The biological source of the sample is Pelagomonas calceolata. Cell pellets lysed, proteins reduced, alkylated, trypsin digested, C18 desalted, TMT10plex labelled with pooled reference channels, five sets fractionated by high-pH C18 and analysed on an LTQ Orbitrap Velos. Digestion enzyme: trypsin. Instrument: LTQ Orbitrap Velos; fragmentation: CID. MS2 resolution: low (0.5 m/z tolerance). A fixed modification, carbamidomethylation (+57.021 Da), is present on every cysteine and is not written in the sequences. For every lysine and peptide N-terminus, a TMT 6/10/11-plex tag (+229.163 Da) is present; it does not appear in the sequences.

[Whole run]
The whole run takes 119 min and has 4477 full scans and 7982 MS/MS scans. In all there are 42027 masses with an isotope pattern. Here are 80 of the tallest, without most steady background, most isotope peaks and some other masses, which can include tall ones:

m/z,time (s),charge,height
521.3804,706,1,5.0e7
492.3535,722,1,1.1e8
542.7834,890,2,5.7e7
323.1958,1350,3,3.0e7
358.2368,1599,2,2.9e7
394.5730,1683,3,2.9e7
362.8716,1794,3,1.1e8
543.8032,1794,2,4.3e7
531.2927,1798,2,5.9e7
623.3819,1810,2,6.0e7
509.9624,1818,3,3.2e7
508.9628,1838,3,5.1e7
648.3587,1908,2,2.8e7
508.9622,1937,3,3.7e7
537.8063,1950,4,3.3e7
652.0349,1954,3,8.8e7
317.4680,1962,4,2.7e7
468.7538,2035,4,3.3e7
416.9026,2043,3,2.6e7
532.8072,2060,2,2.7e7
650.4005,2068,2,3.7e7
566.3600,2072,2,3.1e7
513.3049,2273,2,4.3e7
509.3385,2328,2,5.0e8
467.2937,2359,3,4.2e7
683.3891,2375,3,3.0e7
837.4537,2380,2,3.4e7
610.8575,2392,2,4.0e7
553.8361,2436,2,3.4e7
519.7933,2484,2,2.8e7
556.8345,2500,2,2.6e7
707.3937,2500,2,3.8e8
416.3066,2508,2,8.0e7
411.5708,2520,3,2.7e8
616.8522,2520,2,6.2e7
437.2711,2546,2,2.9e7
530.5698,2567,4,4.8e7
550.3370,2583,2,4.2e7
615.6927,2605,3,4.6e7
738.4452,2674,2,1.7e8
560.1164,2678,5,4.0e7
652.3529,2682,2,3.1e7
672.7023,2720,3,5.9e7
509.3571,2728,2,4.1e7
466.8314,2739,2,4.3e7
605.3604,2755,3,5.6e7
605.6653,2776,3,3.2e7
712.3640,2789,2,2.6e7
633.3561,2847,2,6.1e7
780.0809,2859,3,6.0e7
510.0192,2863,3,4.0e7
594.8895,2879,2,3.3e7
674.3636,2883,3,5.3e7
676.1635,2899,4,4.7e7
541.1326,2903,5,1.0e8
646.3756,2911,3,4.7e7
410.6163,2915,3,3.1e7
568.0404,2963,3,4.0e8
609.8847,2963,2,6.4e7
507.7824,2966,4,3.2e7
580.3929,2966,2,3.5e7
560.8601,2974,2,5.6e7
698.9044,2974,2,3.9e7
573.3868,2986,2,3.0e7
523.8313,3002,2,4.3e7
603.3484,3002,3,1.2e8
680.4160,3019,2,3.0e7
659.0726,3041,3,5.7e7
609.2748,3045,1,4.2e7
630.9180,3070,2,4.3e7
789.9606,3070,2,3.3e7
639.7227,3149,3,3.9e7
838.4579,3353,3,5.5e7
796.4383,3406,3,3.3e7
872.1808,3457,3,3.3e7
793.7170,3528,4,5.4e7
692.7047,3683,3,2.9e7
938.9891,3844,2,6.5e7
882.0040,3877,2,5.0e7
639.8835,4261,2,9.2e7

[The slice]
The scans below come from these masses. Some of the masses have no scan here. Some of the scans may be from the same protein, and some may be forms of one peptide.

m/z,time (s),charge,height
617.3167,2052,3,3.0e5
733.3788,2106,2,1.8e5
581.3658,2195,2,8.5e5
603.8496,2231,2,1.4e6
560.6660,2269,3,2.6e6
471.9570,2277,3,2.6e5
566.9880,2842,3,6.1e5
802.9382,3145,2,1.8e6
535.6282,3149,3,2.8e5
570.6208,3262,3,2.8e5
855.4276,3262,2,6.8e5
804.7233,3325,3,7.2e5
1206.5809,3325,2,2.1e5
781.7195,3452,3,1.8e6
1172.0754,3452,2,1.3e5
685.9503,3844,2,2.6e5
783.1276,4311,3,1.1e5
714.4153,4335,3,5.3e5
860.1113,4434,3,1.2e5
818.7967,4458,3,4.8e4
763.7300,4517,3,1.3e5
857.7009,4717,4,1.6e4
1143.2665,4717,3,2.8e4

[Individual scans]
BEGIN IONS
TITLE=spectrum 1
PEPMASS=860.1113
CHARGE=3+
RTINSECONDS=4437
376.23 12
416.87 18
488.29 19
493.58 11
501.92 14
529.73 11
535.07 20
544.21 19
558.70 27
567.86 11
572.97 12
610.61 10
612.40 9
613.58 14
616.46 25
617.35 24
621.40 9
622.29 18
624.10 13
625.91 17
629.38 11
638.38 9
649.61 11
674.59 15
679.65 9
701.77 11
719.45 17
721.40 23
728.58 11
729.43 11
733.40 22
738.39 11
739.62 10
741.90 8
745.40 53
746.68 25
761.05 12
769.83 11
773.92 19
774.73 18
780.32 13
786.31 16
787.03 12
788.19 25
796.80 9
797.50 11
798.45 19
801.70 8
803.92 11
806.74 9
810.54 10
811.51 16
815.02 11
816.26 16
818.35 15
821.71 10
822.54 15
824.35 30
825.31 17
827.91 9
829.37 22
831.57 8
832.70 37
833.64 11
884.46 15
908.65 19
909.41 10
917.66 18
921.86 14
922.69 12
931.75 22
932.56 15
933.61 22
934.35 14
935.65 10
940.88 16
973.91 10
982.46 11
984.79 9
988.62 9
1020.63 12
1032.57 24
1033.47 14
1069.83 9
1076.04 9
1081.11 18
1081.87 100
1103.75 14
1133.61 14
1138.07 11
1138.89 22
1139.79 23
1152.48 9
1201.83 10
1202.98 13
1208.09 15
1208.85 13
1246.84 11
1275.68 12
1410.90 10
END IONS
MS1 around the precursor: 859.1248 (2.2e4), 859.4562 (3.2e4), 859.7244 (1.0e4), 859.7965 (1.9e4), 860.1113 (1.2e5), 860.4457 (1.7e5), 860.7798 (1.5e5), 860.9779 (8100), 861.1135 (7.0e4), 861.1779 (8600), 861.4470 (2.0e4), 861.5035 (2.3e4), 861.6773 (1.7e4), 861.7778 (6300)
Sequence: STESVVTSLLNDATWEQALER - confident
Source protein: Uncharacterized protein (PECAL_6P03600, A0A8J2SWD2)
Identified fragments: 488.29 -> y4; 616.46 -> y5; 624.10 -> b10^2+; 733.40 -> b5; 745.40 -> y6; 832.70 -> b6; 833.64 -> b6 isotope; 917.66 -> b15^2+; 933.61 -> b7; 1020.63 -> b8; 1032.57 -> y8; 1033.47 -> y8 isotope; 1081.11 -> y19^2+; 1081.87 -> b18^2+; 1103.75 -> y9; 1133.61 -> b9; 1246.84 -> b10

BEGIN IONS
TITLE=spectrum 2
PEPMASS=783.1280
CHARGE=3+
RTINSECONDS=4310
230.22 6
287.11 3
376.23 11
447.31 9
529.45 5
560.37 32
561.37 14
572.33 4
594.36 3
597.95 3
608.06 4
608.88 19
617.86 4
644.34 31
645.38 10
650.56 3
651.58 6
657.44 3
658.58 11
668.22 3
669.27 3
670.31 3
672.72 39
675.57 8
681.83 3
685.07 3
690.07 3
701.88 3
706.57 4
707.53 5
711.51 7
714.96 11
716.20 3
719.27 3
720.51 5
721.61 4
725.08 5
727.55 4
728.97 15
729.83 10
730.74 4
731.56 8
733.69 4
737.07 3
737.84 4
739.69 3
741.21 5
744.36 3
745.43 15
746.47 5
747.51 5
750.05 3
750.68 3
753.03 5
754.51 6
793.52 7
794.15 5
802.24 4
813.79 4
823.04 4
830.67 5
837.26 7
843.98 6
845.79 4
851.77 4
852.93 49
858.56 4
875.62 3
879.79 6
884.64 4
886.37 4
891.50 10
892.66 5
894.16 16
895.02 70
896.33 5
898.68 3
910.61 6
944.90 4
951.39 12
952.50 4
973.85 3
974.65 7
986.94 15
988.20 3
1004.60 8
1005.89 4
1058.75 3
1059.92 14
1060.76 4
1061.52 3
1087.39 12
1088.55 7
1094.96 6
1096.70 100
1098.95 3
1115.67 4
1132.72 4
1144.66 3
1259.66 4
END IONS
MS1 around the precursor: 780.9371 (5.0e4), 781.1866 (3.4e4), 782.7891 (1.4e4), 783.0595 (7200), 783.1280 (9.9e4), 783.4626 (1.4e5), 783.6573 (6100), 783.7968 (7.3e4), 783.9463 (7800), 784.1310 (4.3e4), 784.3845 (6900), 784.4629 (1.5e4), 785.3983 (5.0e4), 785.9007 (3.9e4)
Sequence: GLEDTLKQLESDIAK - confident
Source protein: Enkurin domain-containing protein (PECAL_5P12000, A0A8J2X2W4)
Identified fragments: 287.11 -> b1; 376.23 -> y1; 447.31 -> y2; 560.37 -> y3; 561.37 -> y3 isotope; 644.34 -> b4; 645.38 -> b4 isotope; 657.44 -> y4-H2O; 672.72 -> b8^2+; 728.97 -> b9^2+; 745.43 -> b5 or y9^2+; 852.93 -> y11^2+; 858.56 -> b6; 891.50 -> y6; 892.66 -> y6 isotope; 951.39 -> b13^2+; 974.65 -> y13^2+; 986.94 -> b14^2+; 1004.60 -> y7; 1132.72 -> y8

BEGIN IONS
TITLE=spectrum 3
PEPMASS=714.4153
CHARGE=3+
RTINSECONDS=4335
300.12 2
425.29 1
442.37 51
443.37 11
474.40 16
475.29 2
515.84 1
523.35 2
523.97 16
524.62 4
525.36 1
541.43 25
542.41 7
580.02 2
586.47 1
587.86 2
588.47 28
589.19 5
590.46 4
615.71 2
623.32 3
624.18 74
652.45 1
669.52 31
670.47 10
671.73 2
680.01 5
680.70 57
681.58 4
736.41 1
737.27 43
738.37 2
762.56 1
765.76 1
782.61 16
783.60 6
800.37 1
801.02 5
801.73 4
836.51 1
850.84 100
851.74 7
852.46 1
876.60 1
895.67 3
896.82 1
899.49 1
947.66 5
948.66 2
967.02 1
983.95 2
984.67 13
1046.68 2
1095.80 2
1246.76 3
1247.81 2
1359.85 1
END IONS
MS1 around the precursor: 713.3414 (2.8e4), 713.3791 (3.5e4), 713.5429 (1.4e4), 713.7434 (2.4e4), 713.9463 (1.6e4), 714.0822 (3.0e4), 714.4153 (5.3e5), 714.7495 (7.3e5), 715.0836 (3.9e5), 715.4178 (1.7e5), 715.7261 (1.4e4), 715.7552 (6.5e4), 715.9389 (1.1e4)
Sequence: NFVTANAVEAILQVPAVR - confident
Source protein: Enkurin domain-containing protein (PECAL_5P12000, A0A8J2X2W4)
Identified fragments: 442.37 -> y4; 443.37 -> y4 isotope; 474.40 -> b2-NH3 or b7^2+; 523.97 -> b8^2+; 541.43 -> y5; 542.41 -> y5 isotope; 588.47 -> b9^2+; 590.46 -> b3; 624.18 -> b10^2+; 669.52 -> y6; 670.47 -> y6 isotope; 680.70 -> b11^2+; 737.27 -> b12^2+; 762.56 -> b5; 782.61 -> y7; 783.60 -> y7 isotope; 801.02 -> b13^2+; 850.84 -> b14^2+; 876.60 -> b6; 895.67 -> y8; 896.82 -> y8 isotope; 947.66 -> b7; 948.66 -> b7 isotope; 1046.68 -> b8; 1246.76 -> b10; 1359.85 -> b11

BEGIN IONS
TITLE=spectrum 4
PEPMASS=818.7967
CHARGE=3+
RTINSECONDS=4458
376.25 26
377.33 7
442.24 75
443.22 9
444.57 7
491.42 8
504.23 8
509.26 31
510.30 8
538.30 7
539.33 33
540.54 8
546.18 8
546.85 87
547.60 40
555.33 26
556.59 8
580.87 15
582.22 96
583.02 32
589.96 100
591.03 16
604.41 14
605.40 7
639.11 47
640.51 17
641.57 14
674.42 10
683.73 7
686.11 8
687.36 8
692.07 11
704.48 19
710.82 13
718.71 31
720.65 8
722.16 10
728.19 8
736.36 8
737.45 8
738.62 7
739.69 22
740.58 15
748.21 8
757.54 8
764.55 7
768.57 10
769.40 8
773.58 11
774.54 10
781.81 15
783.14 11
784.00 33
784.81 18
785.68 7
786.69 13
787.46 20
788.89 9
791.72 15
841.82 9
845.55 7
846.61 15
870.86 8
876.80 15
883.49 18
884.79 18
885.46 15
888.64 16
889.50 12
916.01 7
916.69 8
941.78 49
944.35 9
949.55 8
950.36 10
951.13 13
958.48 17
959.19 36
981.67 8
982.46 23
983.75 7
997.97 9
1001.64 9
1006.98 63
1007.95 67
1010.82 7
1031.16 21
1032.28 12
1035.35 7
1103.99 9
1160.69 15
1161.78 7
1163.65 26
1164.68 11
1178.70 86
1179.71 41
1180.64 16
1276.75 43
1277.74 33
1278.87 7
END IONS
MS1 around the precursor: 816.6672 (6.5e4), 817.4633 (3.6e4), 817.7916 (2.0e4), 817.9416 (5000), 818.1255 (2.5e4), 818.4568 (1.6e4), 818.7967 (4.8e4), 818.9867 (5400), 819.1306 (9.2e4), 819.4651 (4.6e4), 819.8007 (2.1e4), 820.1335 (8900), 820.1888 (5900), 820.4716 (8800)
Sequence: MLEALTFGAIPVVDQTYK - confident
Source protein: RXYLT1 C-terminal domain-containing protein (PCAL00307_LOCUS12940, A0A6S8VEQ8)
Identified fragments: 376.25 -> y1; 377.33 -> y1 isotope; 442.24 -> y5^2+; 539.33 -> y2; 582.22 -> b9^2+; 589.96 -> y8^2+; 639.11 -> b10^2+; 640.51 -> y3; 674.42 -> b4; 768.57 -> y4; 784.00 -> y12^2+; 786.69 -> b13^2+; 787.46 -> b5; 883.49 -> y5; 888.64 -> b6; 889.50 -> b6 isotope; 949.55 -> b16-H2O^2+; 958.48 -> b16^2+; 982.46 -> y6; 1031.16 -> b17-H2O^2+; 1160.69 -> y8-H2O; 1161.78 -> y8-H2O isotope; 1163.65 -> b9; 1164.68 -> b9 isotope; 1178.70 -> y8; 1179.71 -> y8 isotope; 1276.75 -> b10; 1277.74 -> b10 isotope

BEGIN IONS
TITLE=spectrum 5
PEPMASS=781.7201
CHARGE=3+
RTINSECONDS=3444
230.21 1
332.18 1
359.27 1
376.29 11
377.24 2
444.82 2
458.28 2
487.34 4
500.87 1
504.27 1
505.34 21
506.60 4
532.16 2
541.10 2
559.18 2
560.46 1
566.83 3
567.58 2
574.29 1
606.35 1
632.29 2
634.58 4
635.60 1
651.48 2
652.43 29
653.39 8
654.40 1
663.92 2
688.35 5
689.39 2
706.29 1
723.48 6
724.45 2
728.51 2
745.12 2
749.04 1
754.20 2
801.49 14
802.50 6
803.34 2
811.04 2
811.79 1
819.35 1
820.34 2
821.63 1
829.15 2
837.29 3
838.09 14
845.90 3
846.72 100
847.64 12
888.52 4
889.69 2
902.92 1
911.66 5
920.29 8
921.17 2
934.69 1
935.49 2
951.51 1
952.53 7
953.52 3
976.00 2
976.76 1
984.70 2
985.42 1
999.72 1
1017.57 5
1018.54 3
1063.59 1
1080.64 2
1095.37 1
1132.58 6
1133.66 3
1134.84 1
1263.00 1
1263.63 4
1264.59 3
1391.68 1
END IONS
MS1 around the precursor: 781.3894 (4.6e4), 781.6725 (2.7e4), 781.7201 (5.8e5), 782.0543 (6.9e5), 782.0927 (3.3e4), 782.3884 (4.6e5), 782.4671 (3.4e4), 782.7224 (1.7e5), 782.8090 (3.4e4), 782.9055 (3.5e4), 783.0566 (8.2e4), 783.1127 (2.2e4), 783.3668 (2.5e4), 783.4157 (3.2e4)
Sequence: EVTELSEDMQDNAFEK - confident
Source protein: PS II complex 12 kDa extrinsic protein (PECAL_3P12120, A0A8J2SPW2)
Identified fragments: 376.29 -> y1; 377.24 -> y1 isotope; 458.28 -> b2; 487.34 -> y2-H2O; 505.34 -> y2; 566.83 -> b8^2+; 632.29 -> b9^2+; 652.43 -> y3; 653.39 -> y3 isotope; 688.35 -> b4; 689.39 -> b4 isotope; 723.48 -> y4; 724.45 -> y4 isotope; 801.49 -> b5; 802.50 -> b5 isotope; 811.04 -> b12^2+; 846.72 -> b13^2+; 888.52 -> b6; 889.69 -> b6 isotope; 935.49 -> y6-NH3; 952.53 -> y6; 953.52 -> y6 isotope; 1017.57 -> b7; 1018.54 -> b7 isotope; 1080.64 -> y7; 1132.58 -> b8; 1133.66 -> b8 isotope; 1263.63 -> b9; 1264.59 -> b9 isotope

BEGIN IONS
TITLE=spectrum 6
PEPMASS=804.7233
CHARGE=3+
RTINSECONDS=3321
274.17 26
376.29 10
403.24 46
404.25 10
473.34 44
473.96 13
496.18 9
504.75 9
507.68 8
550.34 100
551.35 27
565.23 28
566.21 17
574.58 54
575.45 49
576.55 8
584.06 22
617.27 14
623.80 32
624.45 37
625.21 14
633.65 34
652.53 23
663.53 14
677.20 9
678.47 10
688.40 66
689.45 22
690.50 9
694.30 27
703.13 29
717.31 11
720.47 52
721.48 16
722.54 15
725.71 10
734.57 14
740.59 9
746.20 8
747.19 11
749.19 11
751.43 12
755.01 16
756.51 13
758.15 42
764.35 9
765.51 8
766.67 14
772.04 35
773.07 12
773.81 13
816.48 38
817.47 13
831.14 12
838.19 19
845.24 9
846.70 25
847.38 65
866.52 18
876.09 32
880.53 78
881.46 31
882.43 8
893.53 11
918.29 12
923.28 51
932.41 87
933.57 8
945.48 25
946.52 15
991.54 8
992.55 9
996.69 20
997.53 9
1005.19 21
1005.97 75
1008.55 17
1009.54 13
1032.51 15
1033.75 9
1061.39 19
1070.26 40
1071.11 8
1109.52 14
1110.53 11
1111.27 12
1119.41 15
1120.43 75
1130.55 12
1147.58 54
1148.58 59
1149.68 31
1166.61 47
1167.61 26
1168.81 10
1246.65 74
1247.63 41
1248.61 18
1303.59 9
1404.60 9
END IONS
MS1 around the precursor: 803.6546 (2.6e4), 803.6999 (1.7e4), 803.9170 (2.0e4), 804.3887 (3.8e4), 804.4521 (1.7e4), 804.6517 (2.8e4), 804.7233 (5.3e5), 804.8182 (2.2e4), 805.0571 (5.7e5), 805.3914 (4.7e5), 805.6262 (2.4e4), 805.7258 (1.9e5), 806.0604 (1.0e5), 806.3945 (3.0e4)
Sequence: TDEIQESDVGTQCGLFEVR - confident
Source protein: T-complex protein 1 subunit gamma (PECAL_6P14280, A0A8J2X7E5)
Identified fragments: 274.17 -> y2; 403.24 -> y3; 404.25 -> y3 isotope; 504.75 -> y8^2+; 550.34 -> y4; 551.35 -> y4 isotope; 584.06 -> y10^2+; 623.80 -> b9^2+; 633.65 -> y11^2+; 652.53 -> b10^2+; 663.53 -> y5; 688.40 -> b4; 689.45 -> b4 isotope; 703.13 -> b11^2+; 720.47 -> y6; 721.48 -> y6 isotope; 734.57 -> y13^2+; 758.15 -> b12-H2O^2+; 816.48 -> b5; 817.47 -> b5 isotope; 847.38 -> b13^2+; 866.52 -> b14-H2O^2+; 880.53 -> y7; 881.46 -> y7 isotope; 932.41 -> b15^2+; 945.48 -> b6; 946.52 -> b6 isotope; 991.54 -> y8-NH3; 996.69 -> b16-H2O^2+; 1008.55 -> y8; 1009.54 -> y8 isotope; 1032.51 -> b7; 1070.26 -> b17^2+; 1109.52 -> y9; 1110.53 -> y9 isotope; 1130.55 -> b8-NH3; 1147.58 -> b8; 1166.61 -> y10; 1167.61 -> y10 isotope; 1246.65 -> b9; 1247.63 -> b9 isotope; 1303.59 -> b10

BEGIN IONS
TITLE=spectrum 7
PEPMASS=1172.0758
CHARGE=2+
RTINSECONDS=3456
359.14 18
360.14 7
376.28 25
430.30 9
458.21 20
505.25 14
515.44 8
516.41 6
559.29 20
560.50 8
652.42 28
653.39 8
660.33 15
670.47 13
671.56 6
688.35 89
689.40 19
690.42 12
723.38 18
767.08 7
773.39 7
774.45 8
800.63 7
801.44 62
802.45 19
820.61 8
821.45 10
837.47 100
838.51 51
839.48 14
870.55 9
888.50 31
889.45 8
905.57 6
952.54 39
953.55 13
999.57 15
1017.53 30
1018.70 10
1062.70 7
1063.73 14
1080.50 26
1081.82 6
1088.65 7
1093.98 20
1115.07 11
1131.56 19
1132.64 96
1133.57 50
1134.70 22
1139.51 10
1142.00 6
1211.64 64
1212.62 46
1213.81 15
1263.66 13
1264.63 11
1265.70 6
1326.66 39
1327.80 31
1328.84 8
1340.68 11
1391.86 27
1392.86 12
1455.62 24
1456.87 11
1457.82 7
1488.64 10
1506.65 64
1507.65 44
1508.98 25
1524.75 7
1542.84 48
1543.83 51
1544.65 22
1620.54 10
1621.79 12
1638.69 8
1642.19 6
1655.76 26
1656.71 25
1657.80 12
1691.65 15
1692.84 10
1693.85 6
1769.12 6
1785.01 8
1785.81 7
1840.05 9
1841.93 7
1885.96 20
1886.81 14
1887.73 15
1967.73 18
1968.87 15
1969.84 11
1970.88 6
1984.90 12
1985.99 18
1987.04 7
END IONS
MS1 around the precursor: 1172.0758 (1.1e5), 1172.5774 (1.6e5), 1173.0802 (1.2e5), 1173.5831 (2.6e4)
The same neutral mass as scan 5, in a different charge state and at about the same time. Shared peaks include that scan's b8, b9, y1, y2, y3, y4, y6 and y7.
Sequence: EVTELSEDMQDNAFEK - confident
Source protein: PS II complex 12 kDa extrinsic protein (PECAL_3P12120, A0A8J2SPW2)
Identified fragments: 359.14 -> b1; 376.28 -> y1; 430.30 -> a2; 458.21 -> b2; 505.25 -> y2; 559.29 -> b3; 652.42 -> y3; 653.39 -> y3 isotope; 660.33 -> a4; 670.47 -> b4-H2O; 671.56 -> b4-H2O isotope; 688.35 -> b4; 689.40 -> b4 isotope; 723.38 -> y4; 773.39 -> a5; 801.44 -> b5; 802.45 -> b5 isotope; 837.47 -> y5; 838.51 -> y5 isotope; 870.55 -> b6-H2O; 888.50 -> b6; 889.45 -> b6 isotope; 952.54 -> y6; 953.55 -> y6 isotope; 999.57 -> b7-H2O; 1017.53 -> b7; 1018.70 -> b7 isotope; 1080.50 -> y7; 1132.64 -> b8; 1133.57 -> b8 isotope; 1211.64 -> y8; 1212.62 -> y8 isotope; 1263.66 -> b9; 1264.63 -> b9 isotope; 1326.66 -> y9; 1327.80 -> y9 isotope; 1455.62 -> y10; 1488.64 -> b11-H2O; 1506.65 -> b11; 1507.65 -> b11 isotope; 1524.75 -> y11-H2O; 1542.84 -> y11; 1543.83 -> y11 isotope; 1655.76 -> y12; 1656.71 -> y12 isotope; 1691.65 -> b13; 1692.84 -> b13 isotope; 1785.01 -> y13; 1885.96 -> y14; 1886.81 -> y14 isotope; 1984.90 -> y15

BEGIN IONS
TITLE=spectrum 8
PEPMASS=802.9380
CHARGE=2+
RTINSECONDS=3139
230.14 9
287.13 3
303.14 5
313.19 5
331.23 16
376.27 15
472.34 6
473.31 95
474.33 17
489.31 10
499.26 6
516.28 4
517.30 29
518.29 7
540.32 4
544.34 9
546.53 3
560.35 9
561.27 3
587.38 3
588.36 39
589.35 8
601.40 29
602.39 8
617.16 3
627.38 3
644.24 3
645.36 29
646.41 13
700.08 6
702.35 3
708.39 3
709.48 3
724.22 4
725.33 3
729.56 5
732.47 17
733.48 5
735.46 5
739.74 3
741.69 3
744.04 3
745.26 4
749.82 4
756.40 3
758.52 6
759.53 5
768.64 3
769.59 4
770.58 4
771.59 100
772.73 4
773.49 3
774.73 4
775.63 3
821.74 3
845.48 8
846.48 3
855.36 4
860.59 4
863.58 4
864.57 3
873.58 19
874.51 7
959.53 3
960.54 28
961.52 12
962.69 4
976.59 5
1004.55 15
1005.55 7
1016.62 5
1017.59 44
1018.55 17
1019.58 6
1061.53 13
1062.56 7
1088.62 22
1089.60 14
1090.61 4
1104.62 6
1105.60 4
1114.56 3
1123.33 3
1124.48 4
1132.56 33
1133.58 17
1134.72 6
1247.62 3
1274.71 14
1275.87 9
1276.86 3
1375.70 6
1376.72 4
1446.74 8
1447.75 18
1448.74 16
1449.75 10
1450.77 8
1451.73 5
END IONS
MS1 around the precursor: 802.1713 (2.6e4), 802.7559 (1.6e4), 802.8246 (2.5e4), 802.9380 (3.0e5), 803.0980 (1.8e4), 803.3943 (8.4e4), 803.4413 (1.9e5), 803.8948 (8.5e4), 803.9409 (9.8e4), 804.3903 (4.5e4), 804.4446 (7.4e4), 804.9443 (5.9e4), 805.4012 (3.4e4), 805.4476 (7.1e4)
Sequence: TWAGPMMGAPK - confident
Source protein: Steroid 5-alpha reductase C-terminal domain-containing protein (PECAL_2P14050, A0A8J2SEK2)
Identified fragments: 303.14 -> a1; 331.23 -> b1; 376.27 -> y1; 473.31 -> y2; 474.33 -> y2 isotope; 489.31 -> a2; 499.26 -> b2-H2O; 517.30 -> b2; 518.29 -> b2 isotope; 544.34 -> y3; 560.35 -> a3; 588.36 -> b3; 589.35 -> b3 isotope; 601.40 -> y4; 602.39 -> y4 isotope; 627.38 -> b4-H2O; 645.36 -> b4; 646.41 -> b4 isotope; 732.47 -> y5; 733.48 -> y5 isotope; 855.36 -> b6-H2O; 863.58 -> y6; 873.58 -> b6; 874.51 -> b6 isotope; 960.54 -> y7; 961.52 -> y7 isotope; 1004.55 -> b7; 1005.55 -> b7 isotope; 1017.59 -> y8; 1018.55 -> y8 isotope; 1061.53 -> b8; 1062.56 -> b8 isotope; 1088.62 -> y9; 1089.60 -> y9 isotope; 1114.56 -> b9-H2O; 1132.56 -> b9; 1133.58 -> b9 isotope; 1274.71 -> y10; 1275.87 -> y10 isotope

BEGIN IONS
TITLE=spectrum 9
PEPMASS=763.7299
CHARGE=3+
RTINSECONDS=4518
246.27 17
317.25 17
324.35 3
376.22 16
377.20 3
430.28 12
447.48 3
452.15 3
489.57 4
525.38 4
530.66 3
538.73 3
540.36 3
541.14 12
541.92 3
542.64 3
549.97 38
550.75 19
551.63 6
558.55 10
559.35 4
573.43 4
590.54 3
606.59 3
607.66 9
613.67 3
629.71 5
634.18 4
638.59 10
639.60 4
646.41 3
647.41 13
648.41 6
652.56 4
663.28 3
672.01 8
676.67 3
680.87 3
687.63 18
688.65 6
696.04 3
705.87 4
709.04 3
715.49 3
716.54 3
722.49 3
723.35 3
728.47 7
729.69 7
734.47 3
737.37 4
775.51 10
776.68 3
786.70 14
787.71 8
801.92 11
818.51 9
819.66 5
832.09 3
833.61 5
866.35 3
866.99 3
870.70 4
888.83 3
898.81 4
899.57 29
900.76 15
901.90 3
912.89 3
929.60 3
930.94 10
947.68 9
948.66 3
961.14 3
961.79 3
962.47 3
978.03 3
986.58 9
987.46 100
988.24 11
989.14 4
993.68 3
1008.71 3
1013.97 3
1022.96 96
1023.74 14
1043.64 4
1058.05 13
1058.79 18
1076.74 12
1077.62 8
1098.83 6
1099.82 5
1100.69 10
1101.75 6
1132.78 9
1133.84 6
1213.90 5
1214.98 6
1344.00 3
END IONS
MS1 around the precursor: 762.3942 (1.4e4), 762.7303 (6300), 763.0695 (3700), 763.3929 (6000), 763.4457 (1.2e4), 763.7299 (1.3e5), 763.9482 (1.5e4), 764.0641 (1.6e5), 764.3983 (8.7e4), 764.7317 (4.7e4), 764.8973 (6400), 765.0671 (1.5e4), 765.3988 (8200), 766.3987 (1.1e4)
Sequence: LGEWAISGGIEEMEQLAAR - confident
Source protein: RXYLT1 C-terminal domain-containing protein (PCAL00307_LOCUS12940, A0A6S8VEQ8)
Identified fragments: 246.27 -> y2; 317.25 -> y3; 430.28 -> y4; 558.55 -> y5; 607.66 -> b10^2+; 652.56 -> y12^2+; 672.01 -> b11^2+; 696.04 -> y13^2+; 715.49 -> b4; 786.70 -> b5; 787.71 -> b5 isotope; 801.92 -> b13^2+; 818.51 -> y7; 819.66 -> y7 isotope; 899.57 -> b6; 900.76 -> b6 isotope; 929.60 -> y8-H2O; 930.94 -> b15^2+; 947.68 -> y8; 948.66 -> y8 isotope; 986.58 -> b7; 987.46 -> b16^2+; 1022.96 -> b17^2+; 1043.64 -> b8; 1058.05 -> b18^2+; 1076.74 -> y9; 1077.62 -> y9 isotope; 1100.69 -> b9; 1101.75 -> b9 isotope; 1213.90 -> b10

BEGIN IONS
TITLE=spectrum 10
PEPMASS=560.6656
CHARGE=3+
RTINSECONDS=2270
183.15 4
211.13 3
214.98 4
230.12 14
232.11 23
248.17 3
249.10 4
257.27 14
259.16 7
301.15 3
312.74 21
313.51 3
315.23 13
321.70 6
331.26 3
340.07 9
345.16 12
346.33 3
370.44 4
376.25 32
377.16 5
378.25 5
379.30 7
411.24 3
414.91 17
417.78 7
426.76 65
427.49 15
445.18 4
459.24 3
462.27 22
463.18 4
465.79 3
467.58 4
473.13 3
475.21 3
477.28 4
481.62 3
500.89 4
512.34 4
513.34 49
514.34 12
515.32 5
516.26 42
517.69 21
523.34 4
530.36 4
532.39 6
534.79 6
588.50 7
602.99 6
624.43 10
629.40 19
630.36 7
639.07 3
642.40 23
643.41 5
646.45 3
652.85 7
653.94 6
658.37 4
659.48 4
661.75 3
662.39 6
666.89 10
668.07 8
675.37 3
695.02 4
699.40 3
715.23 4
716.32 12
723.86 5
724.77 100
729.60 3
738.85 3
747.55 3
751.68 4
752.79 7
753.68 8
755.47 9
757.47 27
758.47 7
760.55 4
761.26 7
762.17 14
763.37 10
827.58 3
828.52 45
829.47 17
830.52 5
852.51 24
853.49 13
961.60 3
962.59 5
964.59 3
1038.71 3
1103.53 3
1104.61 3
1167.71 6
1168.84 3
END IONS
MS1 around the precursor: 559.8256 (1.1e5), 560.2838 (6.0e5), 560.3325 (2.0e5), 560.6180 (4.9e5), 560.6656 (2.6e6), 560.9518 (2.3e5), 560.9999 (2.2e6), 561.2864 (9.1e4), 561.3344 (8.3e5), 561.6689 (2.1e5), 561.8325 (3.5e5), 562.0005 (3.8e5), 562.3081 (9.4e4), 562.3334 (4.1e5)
Sequence: TGGALQAPIEHK - confident
Source protein: Thioredoxin domain-containing protein (PECAL_4P26310, A0A8J2SRH4)
Identified fragments: 257.27 -> y2^2+; 315.23 -> b5^2+; 331.26 -> b1; 376.25 -> y1; 377.16 -> y1 isotope; 414.91 -> b7^2+; 426.76 -> y5^2+; 445.18 -> b3; 462.27 -> y6^2+; 513.34 -> y2; 514.34 -> y2 isotope; 516.26 -> b4; 624.43 -> y3-H2O; 629.40 -> b5; 630.36 -> b5 isotope; 642.40 -> y3; 643.41 -> y3 isotope; 652.85 -> b11^2+; 675.37 -> y11^2+; 755.47 -> y4; 757.47 -> b6; 758.47 -> b6 isotope; 828.52 -> b7; 829.47 -> b7 isotope; 852.51 -> y5; 853.49 -> y5 isotope; 1038.71 -> b9; 1167.71 -> b10; 1168.84 -> b10 isotope

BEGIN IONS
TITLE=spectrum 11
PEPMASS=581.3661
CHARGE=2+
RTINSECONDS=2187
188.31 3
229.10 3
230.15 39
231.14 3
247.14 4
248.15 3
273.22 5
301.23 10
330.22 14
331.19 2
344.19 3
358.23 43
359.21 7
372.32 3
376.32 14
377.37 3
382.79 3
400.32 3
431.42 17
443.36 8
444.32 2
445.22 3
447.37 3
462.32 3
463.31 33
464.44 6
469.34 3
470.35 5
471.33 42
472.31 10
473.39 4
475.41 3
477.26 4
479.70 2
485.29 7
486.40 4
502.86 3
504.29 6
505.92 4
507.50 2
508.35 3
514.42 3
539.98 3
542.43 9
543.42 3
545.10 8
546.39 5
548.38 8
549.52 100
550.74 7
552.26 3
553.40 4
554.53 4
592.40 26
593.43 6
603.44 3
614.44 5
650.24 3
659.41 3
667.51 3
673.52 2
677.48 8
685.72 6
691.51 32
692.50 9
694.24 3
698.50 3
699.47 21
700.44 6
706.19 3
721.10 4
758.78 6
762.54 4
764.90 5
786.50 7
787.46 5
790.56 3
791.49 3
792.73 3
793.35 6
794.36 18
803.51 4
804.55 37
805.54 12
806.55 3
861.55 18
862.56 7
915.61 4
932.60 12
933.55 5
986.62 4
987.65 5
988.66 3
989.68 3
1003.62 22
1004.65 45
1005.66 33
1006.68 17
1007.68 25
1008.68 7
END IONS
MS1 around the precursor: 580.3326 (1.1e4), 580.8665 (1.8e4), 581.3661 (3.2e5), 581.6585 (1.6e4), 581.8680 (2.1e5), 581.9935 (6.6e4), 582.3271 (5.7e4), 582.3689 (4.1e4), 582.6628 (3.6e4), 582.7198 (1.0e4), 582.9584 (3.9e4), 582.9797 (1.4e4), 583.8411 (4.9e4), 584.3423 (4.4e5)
Sequence: AALEATK - probable
Source protein: SET domain-containing protein (PCAL00307_LOCUS947, A0A7S3ZJS6)
Identified fragments: 273.22 -> a1; 301.23 -> b1; 330.22 -> y4-H2O^2+; 344.19 -> a2; 358.23 -> y1-H2O; 372.32 -> b2; 376.32 -> y1; 377.37 -> y1 isotope; 431.42 -> y6^2+; 477.26 -> y2; 485.29 -> b3; 548.38 -> y3; 614.44 -> b4; 659.41 -> y4-H2O; 667.51 -> b5-H2O; 677.48 -> y4; 786.50 -> b6; 787.46 -> b6 isotope; 790.56 -> y5; 861.55 -> y6; 862.56 -> y6 isotope

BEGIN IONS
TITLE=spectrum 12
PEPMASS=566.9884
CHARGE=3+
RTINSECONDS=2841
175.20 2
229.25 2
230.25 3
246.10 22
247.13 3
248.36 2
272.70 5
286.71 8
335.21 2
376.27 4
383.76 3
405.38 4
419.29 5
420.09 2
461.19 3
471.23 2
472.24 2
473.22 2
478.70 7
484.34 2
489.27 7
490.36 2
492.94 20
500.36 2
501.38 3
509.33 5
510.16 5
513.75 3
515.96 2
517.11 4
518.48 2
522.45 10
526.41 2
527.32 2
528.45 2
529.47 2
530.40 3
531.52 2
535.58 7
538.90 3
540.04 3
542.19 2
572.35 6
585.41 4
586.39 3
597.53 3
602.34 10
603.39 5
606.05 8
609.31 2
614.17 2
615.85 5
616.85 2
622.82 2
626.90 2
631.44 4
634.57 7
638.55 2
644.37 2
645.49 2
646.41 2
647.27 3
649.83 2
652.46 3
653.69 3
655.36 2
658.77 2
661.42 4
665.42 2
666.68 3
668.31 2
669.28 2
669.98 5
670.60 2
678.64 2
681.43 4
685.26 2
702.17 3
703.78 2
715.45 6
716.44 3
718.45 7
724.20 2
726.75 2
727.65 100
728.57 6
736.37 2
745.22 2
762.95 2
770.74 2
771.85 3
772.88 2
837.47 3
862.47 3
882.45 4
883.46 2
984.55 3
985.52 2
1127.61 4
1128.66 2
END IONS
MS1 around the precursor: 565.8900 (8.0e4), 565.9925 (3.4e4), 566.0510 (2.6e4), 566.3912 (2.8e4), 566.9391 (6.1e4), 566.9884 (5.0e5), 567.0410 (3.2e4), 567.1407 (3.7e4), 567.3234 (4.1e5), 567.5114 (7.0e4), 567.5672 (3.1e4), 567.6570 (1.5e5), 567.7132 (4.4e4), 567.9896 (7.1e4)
Sequence: RGEPPAFLLQDAR - confident
Source protein: Uncharacterized protein (PCAL00307_LOCUS11918, A0A7S3ZWX2)
Identified fragments: 246.10 -> y2; 286.71 -> b3^2+; 419.29 -> b6^2+; 489.27 -> y4; 490.36 -> y4 isotope; 492.94 -> b7^2+; 572.35 -> b3; 602.34 -> y5; 603.39 -> y5 isotope; 606.05 -> b9^2+; 669.98 -> b10^2+; 715.45 -> y6; 716.44 -> y6 isotope; 727.65 -> b11^2+; 837.47 -> b6; 862.47 -> y7; 984.55 -> b7; 1127.61 -> y10; 1128.66 -> y10 isotope

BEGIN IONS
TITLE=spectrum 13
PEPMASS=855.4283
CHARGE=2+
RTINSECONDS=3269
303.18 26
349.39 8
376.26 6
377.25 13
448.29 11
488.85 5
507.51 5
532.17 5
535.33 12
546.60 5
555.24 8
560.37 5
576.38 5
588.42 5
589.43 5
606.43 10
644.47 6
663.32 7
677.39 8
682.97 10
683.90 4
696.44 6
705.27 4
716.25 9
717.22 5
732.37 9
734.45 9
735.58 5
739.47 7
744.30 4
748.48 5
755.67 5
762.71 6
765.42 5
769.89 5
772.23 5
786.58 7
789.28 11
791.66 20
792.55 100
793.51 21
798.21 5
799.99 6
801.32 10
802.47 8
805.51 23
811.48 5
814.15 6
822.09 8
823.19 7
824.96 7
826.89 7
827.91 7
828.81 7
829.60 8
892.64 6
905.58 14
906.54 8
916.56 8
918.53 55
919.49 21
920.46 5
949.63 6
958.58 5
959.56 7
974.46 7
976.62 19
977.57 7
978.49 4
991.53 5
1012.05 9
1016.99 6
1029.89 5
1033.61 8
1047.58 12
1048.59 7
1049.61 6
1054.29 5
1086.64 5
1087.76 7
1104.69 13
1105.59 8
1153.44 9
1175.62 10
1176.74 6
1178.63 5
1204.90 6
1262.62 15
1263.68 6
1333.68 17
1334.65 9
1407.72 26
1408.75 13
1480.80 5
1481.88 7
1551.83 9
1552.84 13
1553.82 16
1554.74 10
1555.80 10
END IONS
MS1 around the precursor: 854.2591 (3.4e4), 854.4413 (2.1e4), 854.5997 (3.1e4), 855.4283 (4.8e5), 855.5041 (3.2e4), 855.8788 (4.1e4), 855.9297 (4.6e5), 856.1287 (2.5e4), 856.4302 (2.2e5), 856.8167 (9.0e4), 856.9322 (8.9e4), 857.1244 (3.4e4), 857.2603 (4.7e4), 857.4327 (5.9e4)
Sequence: FASAADLAAMGGDGAR - confident
Source protein: Uncharacterized protein (PCAL00307_LOCUS11918, A0A7S3ZWX2)
Identified fragments: 303.18 -> y3; 349.39 -> a1; 377.25 -> b1; 448.29 -> b2; 507.51 -> a3; 532.17 -> y6; 535.33 -> b3; 588.42 -> b4-H2O; 606.43 -> b4; 663.32 -> y7; 677.39 -> b5; 734.45 -> y8; 735.58 -> y8 isotope; 792.55 -> b6; 793.51 -> b6 isotope; 805.51 -> y9; 905.58 -> b7; 906.54 -> b7 isotope; 918.53 -> y10; 919.49 -> y10 isotope; 958.58 -> b8-H2O; 976.62 -> b8; 977.57 -> b8 isotope; 1033.61 -> y11; 1047.58 -> b9; 1048.59 -> b9 isotope; 1086.64 -> y12-H2O; 1104.69 -> y12; 1105.59 -> y12 isotope; 1175.62 -> y13; 1176.74 -> y13 isotope; 1178.63 -> b10; 1262.62 -> y14; 1263.68 -> y14 isotope; 1333.68 -> y15; 1334.65 -> y15 isotope; 1407.72 -> b13; 1408.75 -> b13 isotope

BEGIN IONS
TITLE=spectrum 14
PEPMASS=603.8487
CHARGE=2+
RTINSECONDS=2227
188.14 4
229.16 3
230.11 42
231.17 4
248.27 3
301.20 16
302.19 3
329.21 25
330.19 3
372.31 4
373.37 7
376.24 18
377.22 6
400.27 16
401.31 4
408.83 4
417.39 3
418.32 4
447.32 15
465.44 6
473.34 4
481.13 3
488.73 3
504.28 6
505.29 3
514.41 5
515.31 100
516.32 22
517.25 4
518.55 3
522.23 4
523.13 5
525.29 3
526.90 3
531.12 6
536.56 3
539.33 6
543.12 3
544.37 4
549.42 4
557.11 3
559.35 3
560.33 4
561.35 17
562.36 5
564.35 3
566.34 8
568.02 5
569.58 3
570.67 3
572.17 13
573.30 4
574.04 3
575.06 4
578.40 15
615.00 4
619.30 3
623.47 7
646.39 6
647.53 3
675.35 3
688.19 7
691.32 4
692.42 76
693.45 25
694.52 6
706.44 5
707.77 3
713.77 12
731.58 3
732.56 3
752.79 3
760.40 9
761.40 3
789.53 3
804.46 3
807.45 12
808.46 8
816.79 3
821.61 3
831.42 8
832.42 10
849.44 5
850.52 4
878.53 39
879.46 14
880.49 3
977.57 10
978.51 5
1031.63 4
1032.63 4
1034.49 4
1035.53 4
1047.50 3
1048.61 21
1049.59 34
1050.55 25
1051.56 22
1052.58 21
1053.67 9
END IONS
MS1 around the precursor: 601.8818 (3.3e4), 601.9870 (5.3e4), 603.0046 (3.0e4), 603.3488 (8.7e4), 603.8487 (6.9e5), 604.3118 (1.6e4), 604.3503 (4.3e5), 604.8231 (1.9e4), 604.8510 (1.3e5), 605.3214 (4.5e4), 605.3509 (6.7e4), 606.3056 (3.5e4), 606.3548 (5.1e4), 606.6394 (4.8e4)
Sequence: VADMNAK - confident
Source protein: T-complex protein 1 subunit gamma (PECAL_6P14280, A0A8J2X7E5)
Identified fragments: 301.20 -> a1; 329.21 -> b1; 372.31 -> a2; 376.24 -> y1; 377.22 -> y1 isotope; 400.27 -> b2; 401.31 -> b2 isotope; 447.32 -> y2; 515.31 -> b3; 516.32 -> b3 isotope; 544.37 -> y3-NH3; 561.35 -> y3; 562.36 -> y3 isotope; 646.39 -> b4; 675.35 -> y4-NH3; 692.42 -> y4; 693.45 -> y4 isotope; 760.40 -> b5; 761.40 -> b5 isotope; 807.45 -> y5; 808.46 -> y5 isotope; 831.42 -> b6; 878.53 -> y6; 879.46 -> y6 isotope

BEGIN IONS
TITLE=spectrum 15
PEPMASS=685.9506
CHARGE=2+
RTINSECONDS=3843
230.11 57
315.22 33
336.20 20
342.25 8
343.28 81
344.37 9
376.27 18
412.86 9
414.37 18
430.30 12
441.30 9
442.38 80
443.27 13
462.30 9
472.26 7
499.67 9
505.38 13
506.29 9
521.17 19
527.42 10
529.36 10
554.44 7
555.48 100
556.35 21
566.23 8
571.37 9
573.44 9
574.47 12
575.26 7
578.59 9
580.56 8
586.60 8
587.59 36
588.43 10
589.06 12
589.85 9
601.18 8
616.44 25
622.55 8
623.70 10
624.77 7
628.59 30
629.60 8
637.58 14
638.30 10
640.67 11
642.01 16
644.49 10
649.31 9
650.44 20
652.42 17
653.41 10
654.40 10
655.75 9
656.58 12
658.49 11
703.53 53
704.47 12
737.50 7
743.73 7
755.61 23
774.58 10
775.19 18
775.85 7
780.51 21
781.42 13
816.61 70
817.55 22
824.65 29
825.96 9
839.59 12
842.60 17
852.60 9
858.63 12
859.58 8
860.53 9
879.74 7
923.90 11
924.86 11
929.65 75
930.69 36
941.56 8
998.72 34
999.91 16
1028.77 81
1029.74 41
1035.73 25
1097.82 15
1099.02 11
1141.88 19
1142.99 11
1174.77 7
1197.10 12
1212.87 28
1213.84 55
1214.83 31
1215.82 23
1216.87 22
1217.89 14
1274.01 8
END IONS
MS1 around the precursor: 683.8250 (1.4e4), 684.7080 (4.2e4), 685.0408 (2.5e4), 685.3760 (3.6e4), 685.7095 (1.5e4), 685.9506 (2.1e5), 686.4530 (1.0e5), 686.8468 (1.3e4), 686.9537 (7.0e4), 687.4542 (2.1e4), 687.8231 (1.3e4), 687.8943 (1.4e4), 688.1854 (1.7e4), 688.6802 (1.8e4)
Sequence: LVLLSSVGVVR - confident
Source protein: NAD(P)-binding domain-containing protein (PECAL_3P12110, A0A8J2SFR8)
Identified fragments: 315.22 -> a1; 343.28 -> b1; 414.37 -> a2; 430.30 -> y4; 442.38 -> b2; 443.27 -> b2 isotope; 527.42 -> a3; 529.36 -> y5; 555.48 -> b3; 556.35 -> b3 isotope; 616.44 -> y6; 703.53 -> y7; 704.47 -> y7 isotope; 737.50 -> b5-H2O; 755.61 -> b5; 816.61 -> y8; 817.55 -> y8 isotope; 824.65 -> b6-H2O; 842.60 -> b6; 929.65 -> y9; 930.69 -> y9 isotope; 941.56 -> b7; 998.72 -> b8; 999.91 -> b8 isotope; 1028.77 -> y10; 1029.74 -> y10 isotope; 1097.82 -> b9; 1099.02 -> b9 isotope

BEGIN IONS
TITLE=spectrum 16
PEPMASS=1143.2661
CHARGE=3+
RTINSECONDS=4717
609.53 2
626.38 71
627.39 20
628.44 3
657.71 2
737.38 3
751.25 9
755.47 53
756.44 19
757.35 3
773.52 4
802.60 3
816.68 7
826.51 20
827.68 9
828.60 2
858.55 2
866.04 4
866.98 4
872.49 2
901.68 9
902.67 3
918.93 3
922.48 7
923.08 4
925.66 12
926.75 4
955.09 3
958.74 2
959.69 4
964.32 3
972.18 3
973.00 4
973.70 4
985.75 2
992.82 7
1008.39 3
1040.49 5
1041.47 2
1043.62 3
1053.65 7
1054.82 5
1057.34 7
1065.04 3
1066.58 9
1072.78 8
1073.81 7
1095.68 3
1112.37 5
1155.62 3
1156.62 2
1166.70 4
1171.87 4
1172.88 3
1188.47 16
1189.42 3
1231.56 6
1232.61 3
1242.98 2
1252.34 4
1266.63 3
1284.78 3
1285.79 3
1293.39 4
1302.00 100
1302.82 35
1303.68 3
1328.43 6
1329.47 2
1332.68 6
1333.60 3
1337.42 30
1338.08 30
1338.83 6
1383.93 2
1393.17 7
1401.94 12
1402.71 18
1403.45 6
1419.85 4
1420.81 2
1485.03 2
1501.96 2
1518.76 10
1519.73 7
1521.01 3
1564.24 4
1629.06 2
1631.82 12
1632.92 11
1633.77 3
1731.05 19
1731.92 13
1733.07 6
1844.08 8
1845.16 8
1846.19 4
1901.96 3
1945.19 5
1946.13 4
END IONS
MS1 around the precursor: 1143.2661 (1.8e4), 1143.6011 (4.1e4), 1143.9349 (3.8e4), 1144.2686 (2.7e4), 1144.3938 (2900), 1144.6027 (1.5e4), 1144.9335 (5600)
Sequence: AQDEEVGDGTTSVIVLTGEMLQVAEPLLQR - confident
Source protein: T-complex protein 1 subunit gamma (PECAL_6P14280, A0A8J2X7E5)
Identified fragments: 626.38 -> y5; 627.39 -> y5 isotope; 755.47 -> y6; 756.44 -> y6 isotope; 826.51 -> y7; 827.68 -> y7 isotope; 901.68 -> b6; 902.67 -> b6 isotope; 925.66 -> y8; 926.75 -> y8 isotope; 1053.65 -> y9; 1054.82 -> y9 isotope; 1166.70 -> y10; 1188.47 -> b21^2+; 1231.56 -> b10; 1232.61 -> b10 isotope; 1302.00 -> b23^2+; 1332.68 -> b11; 1333.60 -> b11 isotope; 1337.42 -> b24^2+; 1401.94 -> b25^2+; 1402.71 -> b12-NH3; 1518.76 -> b13; 1519.73 -> b13 isotope; 1631.82 -> b14; 1632.92 -> b14 isotope; 1731.05 -> b15; 1731.92 -> b15 isotope; 1844.08 -> b16; 1845.16 -> b16 isotope

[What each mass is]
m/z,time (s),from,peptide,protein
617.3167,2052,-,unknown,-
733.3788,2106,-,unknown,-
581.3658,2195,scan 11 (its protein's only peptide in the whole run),AALEATK,SET domain-containing protein (A0A7S3ZJS6) (rests on one peptide)
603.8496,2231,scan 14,VADMNAK,T-complex protein 1 subunit gamma (A0A8J2X7E5)
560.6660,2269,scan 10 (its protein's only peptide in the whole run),TGGALQAPIEHK,Thioredoxin domain-containing protein (A0A8J2SRH4) (rests on one peptide)
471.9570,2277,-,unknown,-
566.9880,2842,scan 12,RGEPPAFLLQDAR,Uncharacterized protein (A0A7S3ZWX2)
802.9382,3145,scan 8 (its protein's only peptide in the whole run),TWAGPMMGAPK,Steroid 5-alpha reductase C-terminal domain-containing protein (A0A8J2SEK2) (rests on one peptide)
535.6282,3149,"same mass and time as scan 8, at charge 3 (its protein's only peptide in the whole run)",TWAGPMMGAPK,Steroid 5-alpha reductase C-terminal domain-containing protein (A0A8J2SEK2) (rests on one peptide)
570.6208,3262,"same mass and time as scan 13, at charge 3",FASAADLAAMGGDGAR,Uncharacterized protein (A0A7S3ZWX2)
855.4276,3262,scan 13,FASAADLAAMGGDGAR,Uncharacterized protein (A0A7S3ZWX2)
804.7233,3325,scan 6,TDEIQESDVGTQCGLFEVR,T-complex protein 1 subunit gamma (A0A8J2X7E5)
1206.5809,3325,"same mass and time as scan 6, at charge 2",TDEIQESDVGTQCGLFEVR,T-complex protein 1 subunit gamma (A0A8J2X7E5)
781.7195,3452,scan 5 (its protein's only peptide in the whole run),EVTELSEDMQDNAFEK,PS II complex 12 kDa extrinsic protein (A0A8J2SPW2) (rests on one peptide)
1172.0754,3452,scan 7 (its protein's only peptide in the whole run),EVTELSEDMQDNAFEK,PS II complex 12 kDa extrinsic protein (A0A8J2SPW2) (rests on one peptide)
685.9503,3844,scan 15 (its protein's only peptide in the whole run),LVLLSSVGVVR,NAD(P)-binding domain-containing protein (A0A8J2SFR8) (rests on one peptide)
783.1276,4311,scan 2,GLEDTLKQLESDIAK,Enkurin domain-containing protein (A0A8J2X2W4)
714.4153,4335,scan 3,NFVTANAVEAILQVPAVR,Enkurin domain-containing protein (A0A8J2X2W4)
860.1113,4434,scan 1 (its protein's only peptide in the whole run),STESVVTSLLNDATWEQALER,Uncharacterized protein (A0A8J2SWD2) (rests on one peptide)
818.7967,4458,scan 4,MLEALTFGAIPVVDQTYK,RXYLT1 C-terminal domain-containing protein (A0A6S8VEQ8)
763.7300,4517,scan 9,LGEWAISGGIEEMEQLAAR,RXYLT1 C-terminal domain-containing protein (A0A6S8VEQ8)
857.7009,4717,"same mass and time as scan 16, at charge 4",AQDEEVGDGTTSVIVLTGEMLQVAEPLLQR,T-complex protein 1 subunit gamma (A0A8J2X7E5)
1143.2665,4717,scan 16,AQDEEVGDGTTSVIVLTGEMLQVAEPLLQR,T-complex protein 1 subunit gamma (A0A8J2X7E5)

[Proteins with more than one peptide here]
- Scans 2 and 3: 2 peptides of Enkurin domain-containing protein (PECAL_5P12000, A0A8J2X2W4). These scans cover residues 119-136 and 235-249 of its 261 residues.
- Scans 4 and 9: 2 peptides of RXYLT1 C-terminal domain-containing protein (PCAL00307_LOCUS12940, A0A6S8VEQ8). These scans cover residues 329-347 and 406-423 of its 591 residues.
- Scans 6, 14 and 16: 3 peptides of T-complex protein 1 subunit gamma (PECAL_6P14280, A0A8J2X7E5). These scans cover residues 80-109, 335-353 and 486-492 of its 532 residues.
- Scans 12 and 13: 2 peptides of Uncharacterized protein (PCAL00307_LOCUS11918, A0A7S3ZWX2). These scans cover residues 16-28 and 155-170 of its 190 residues.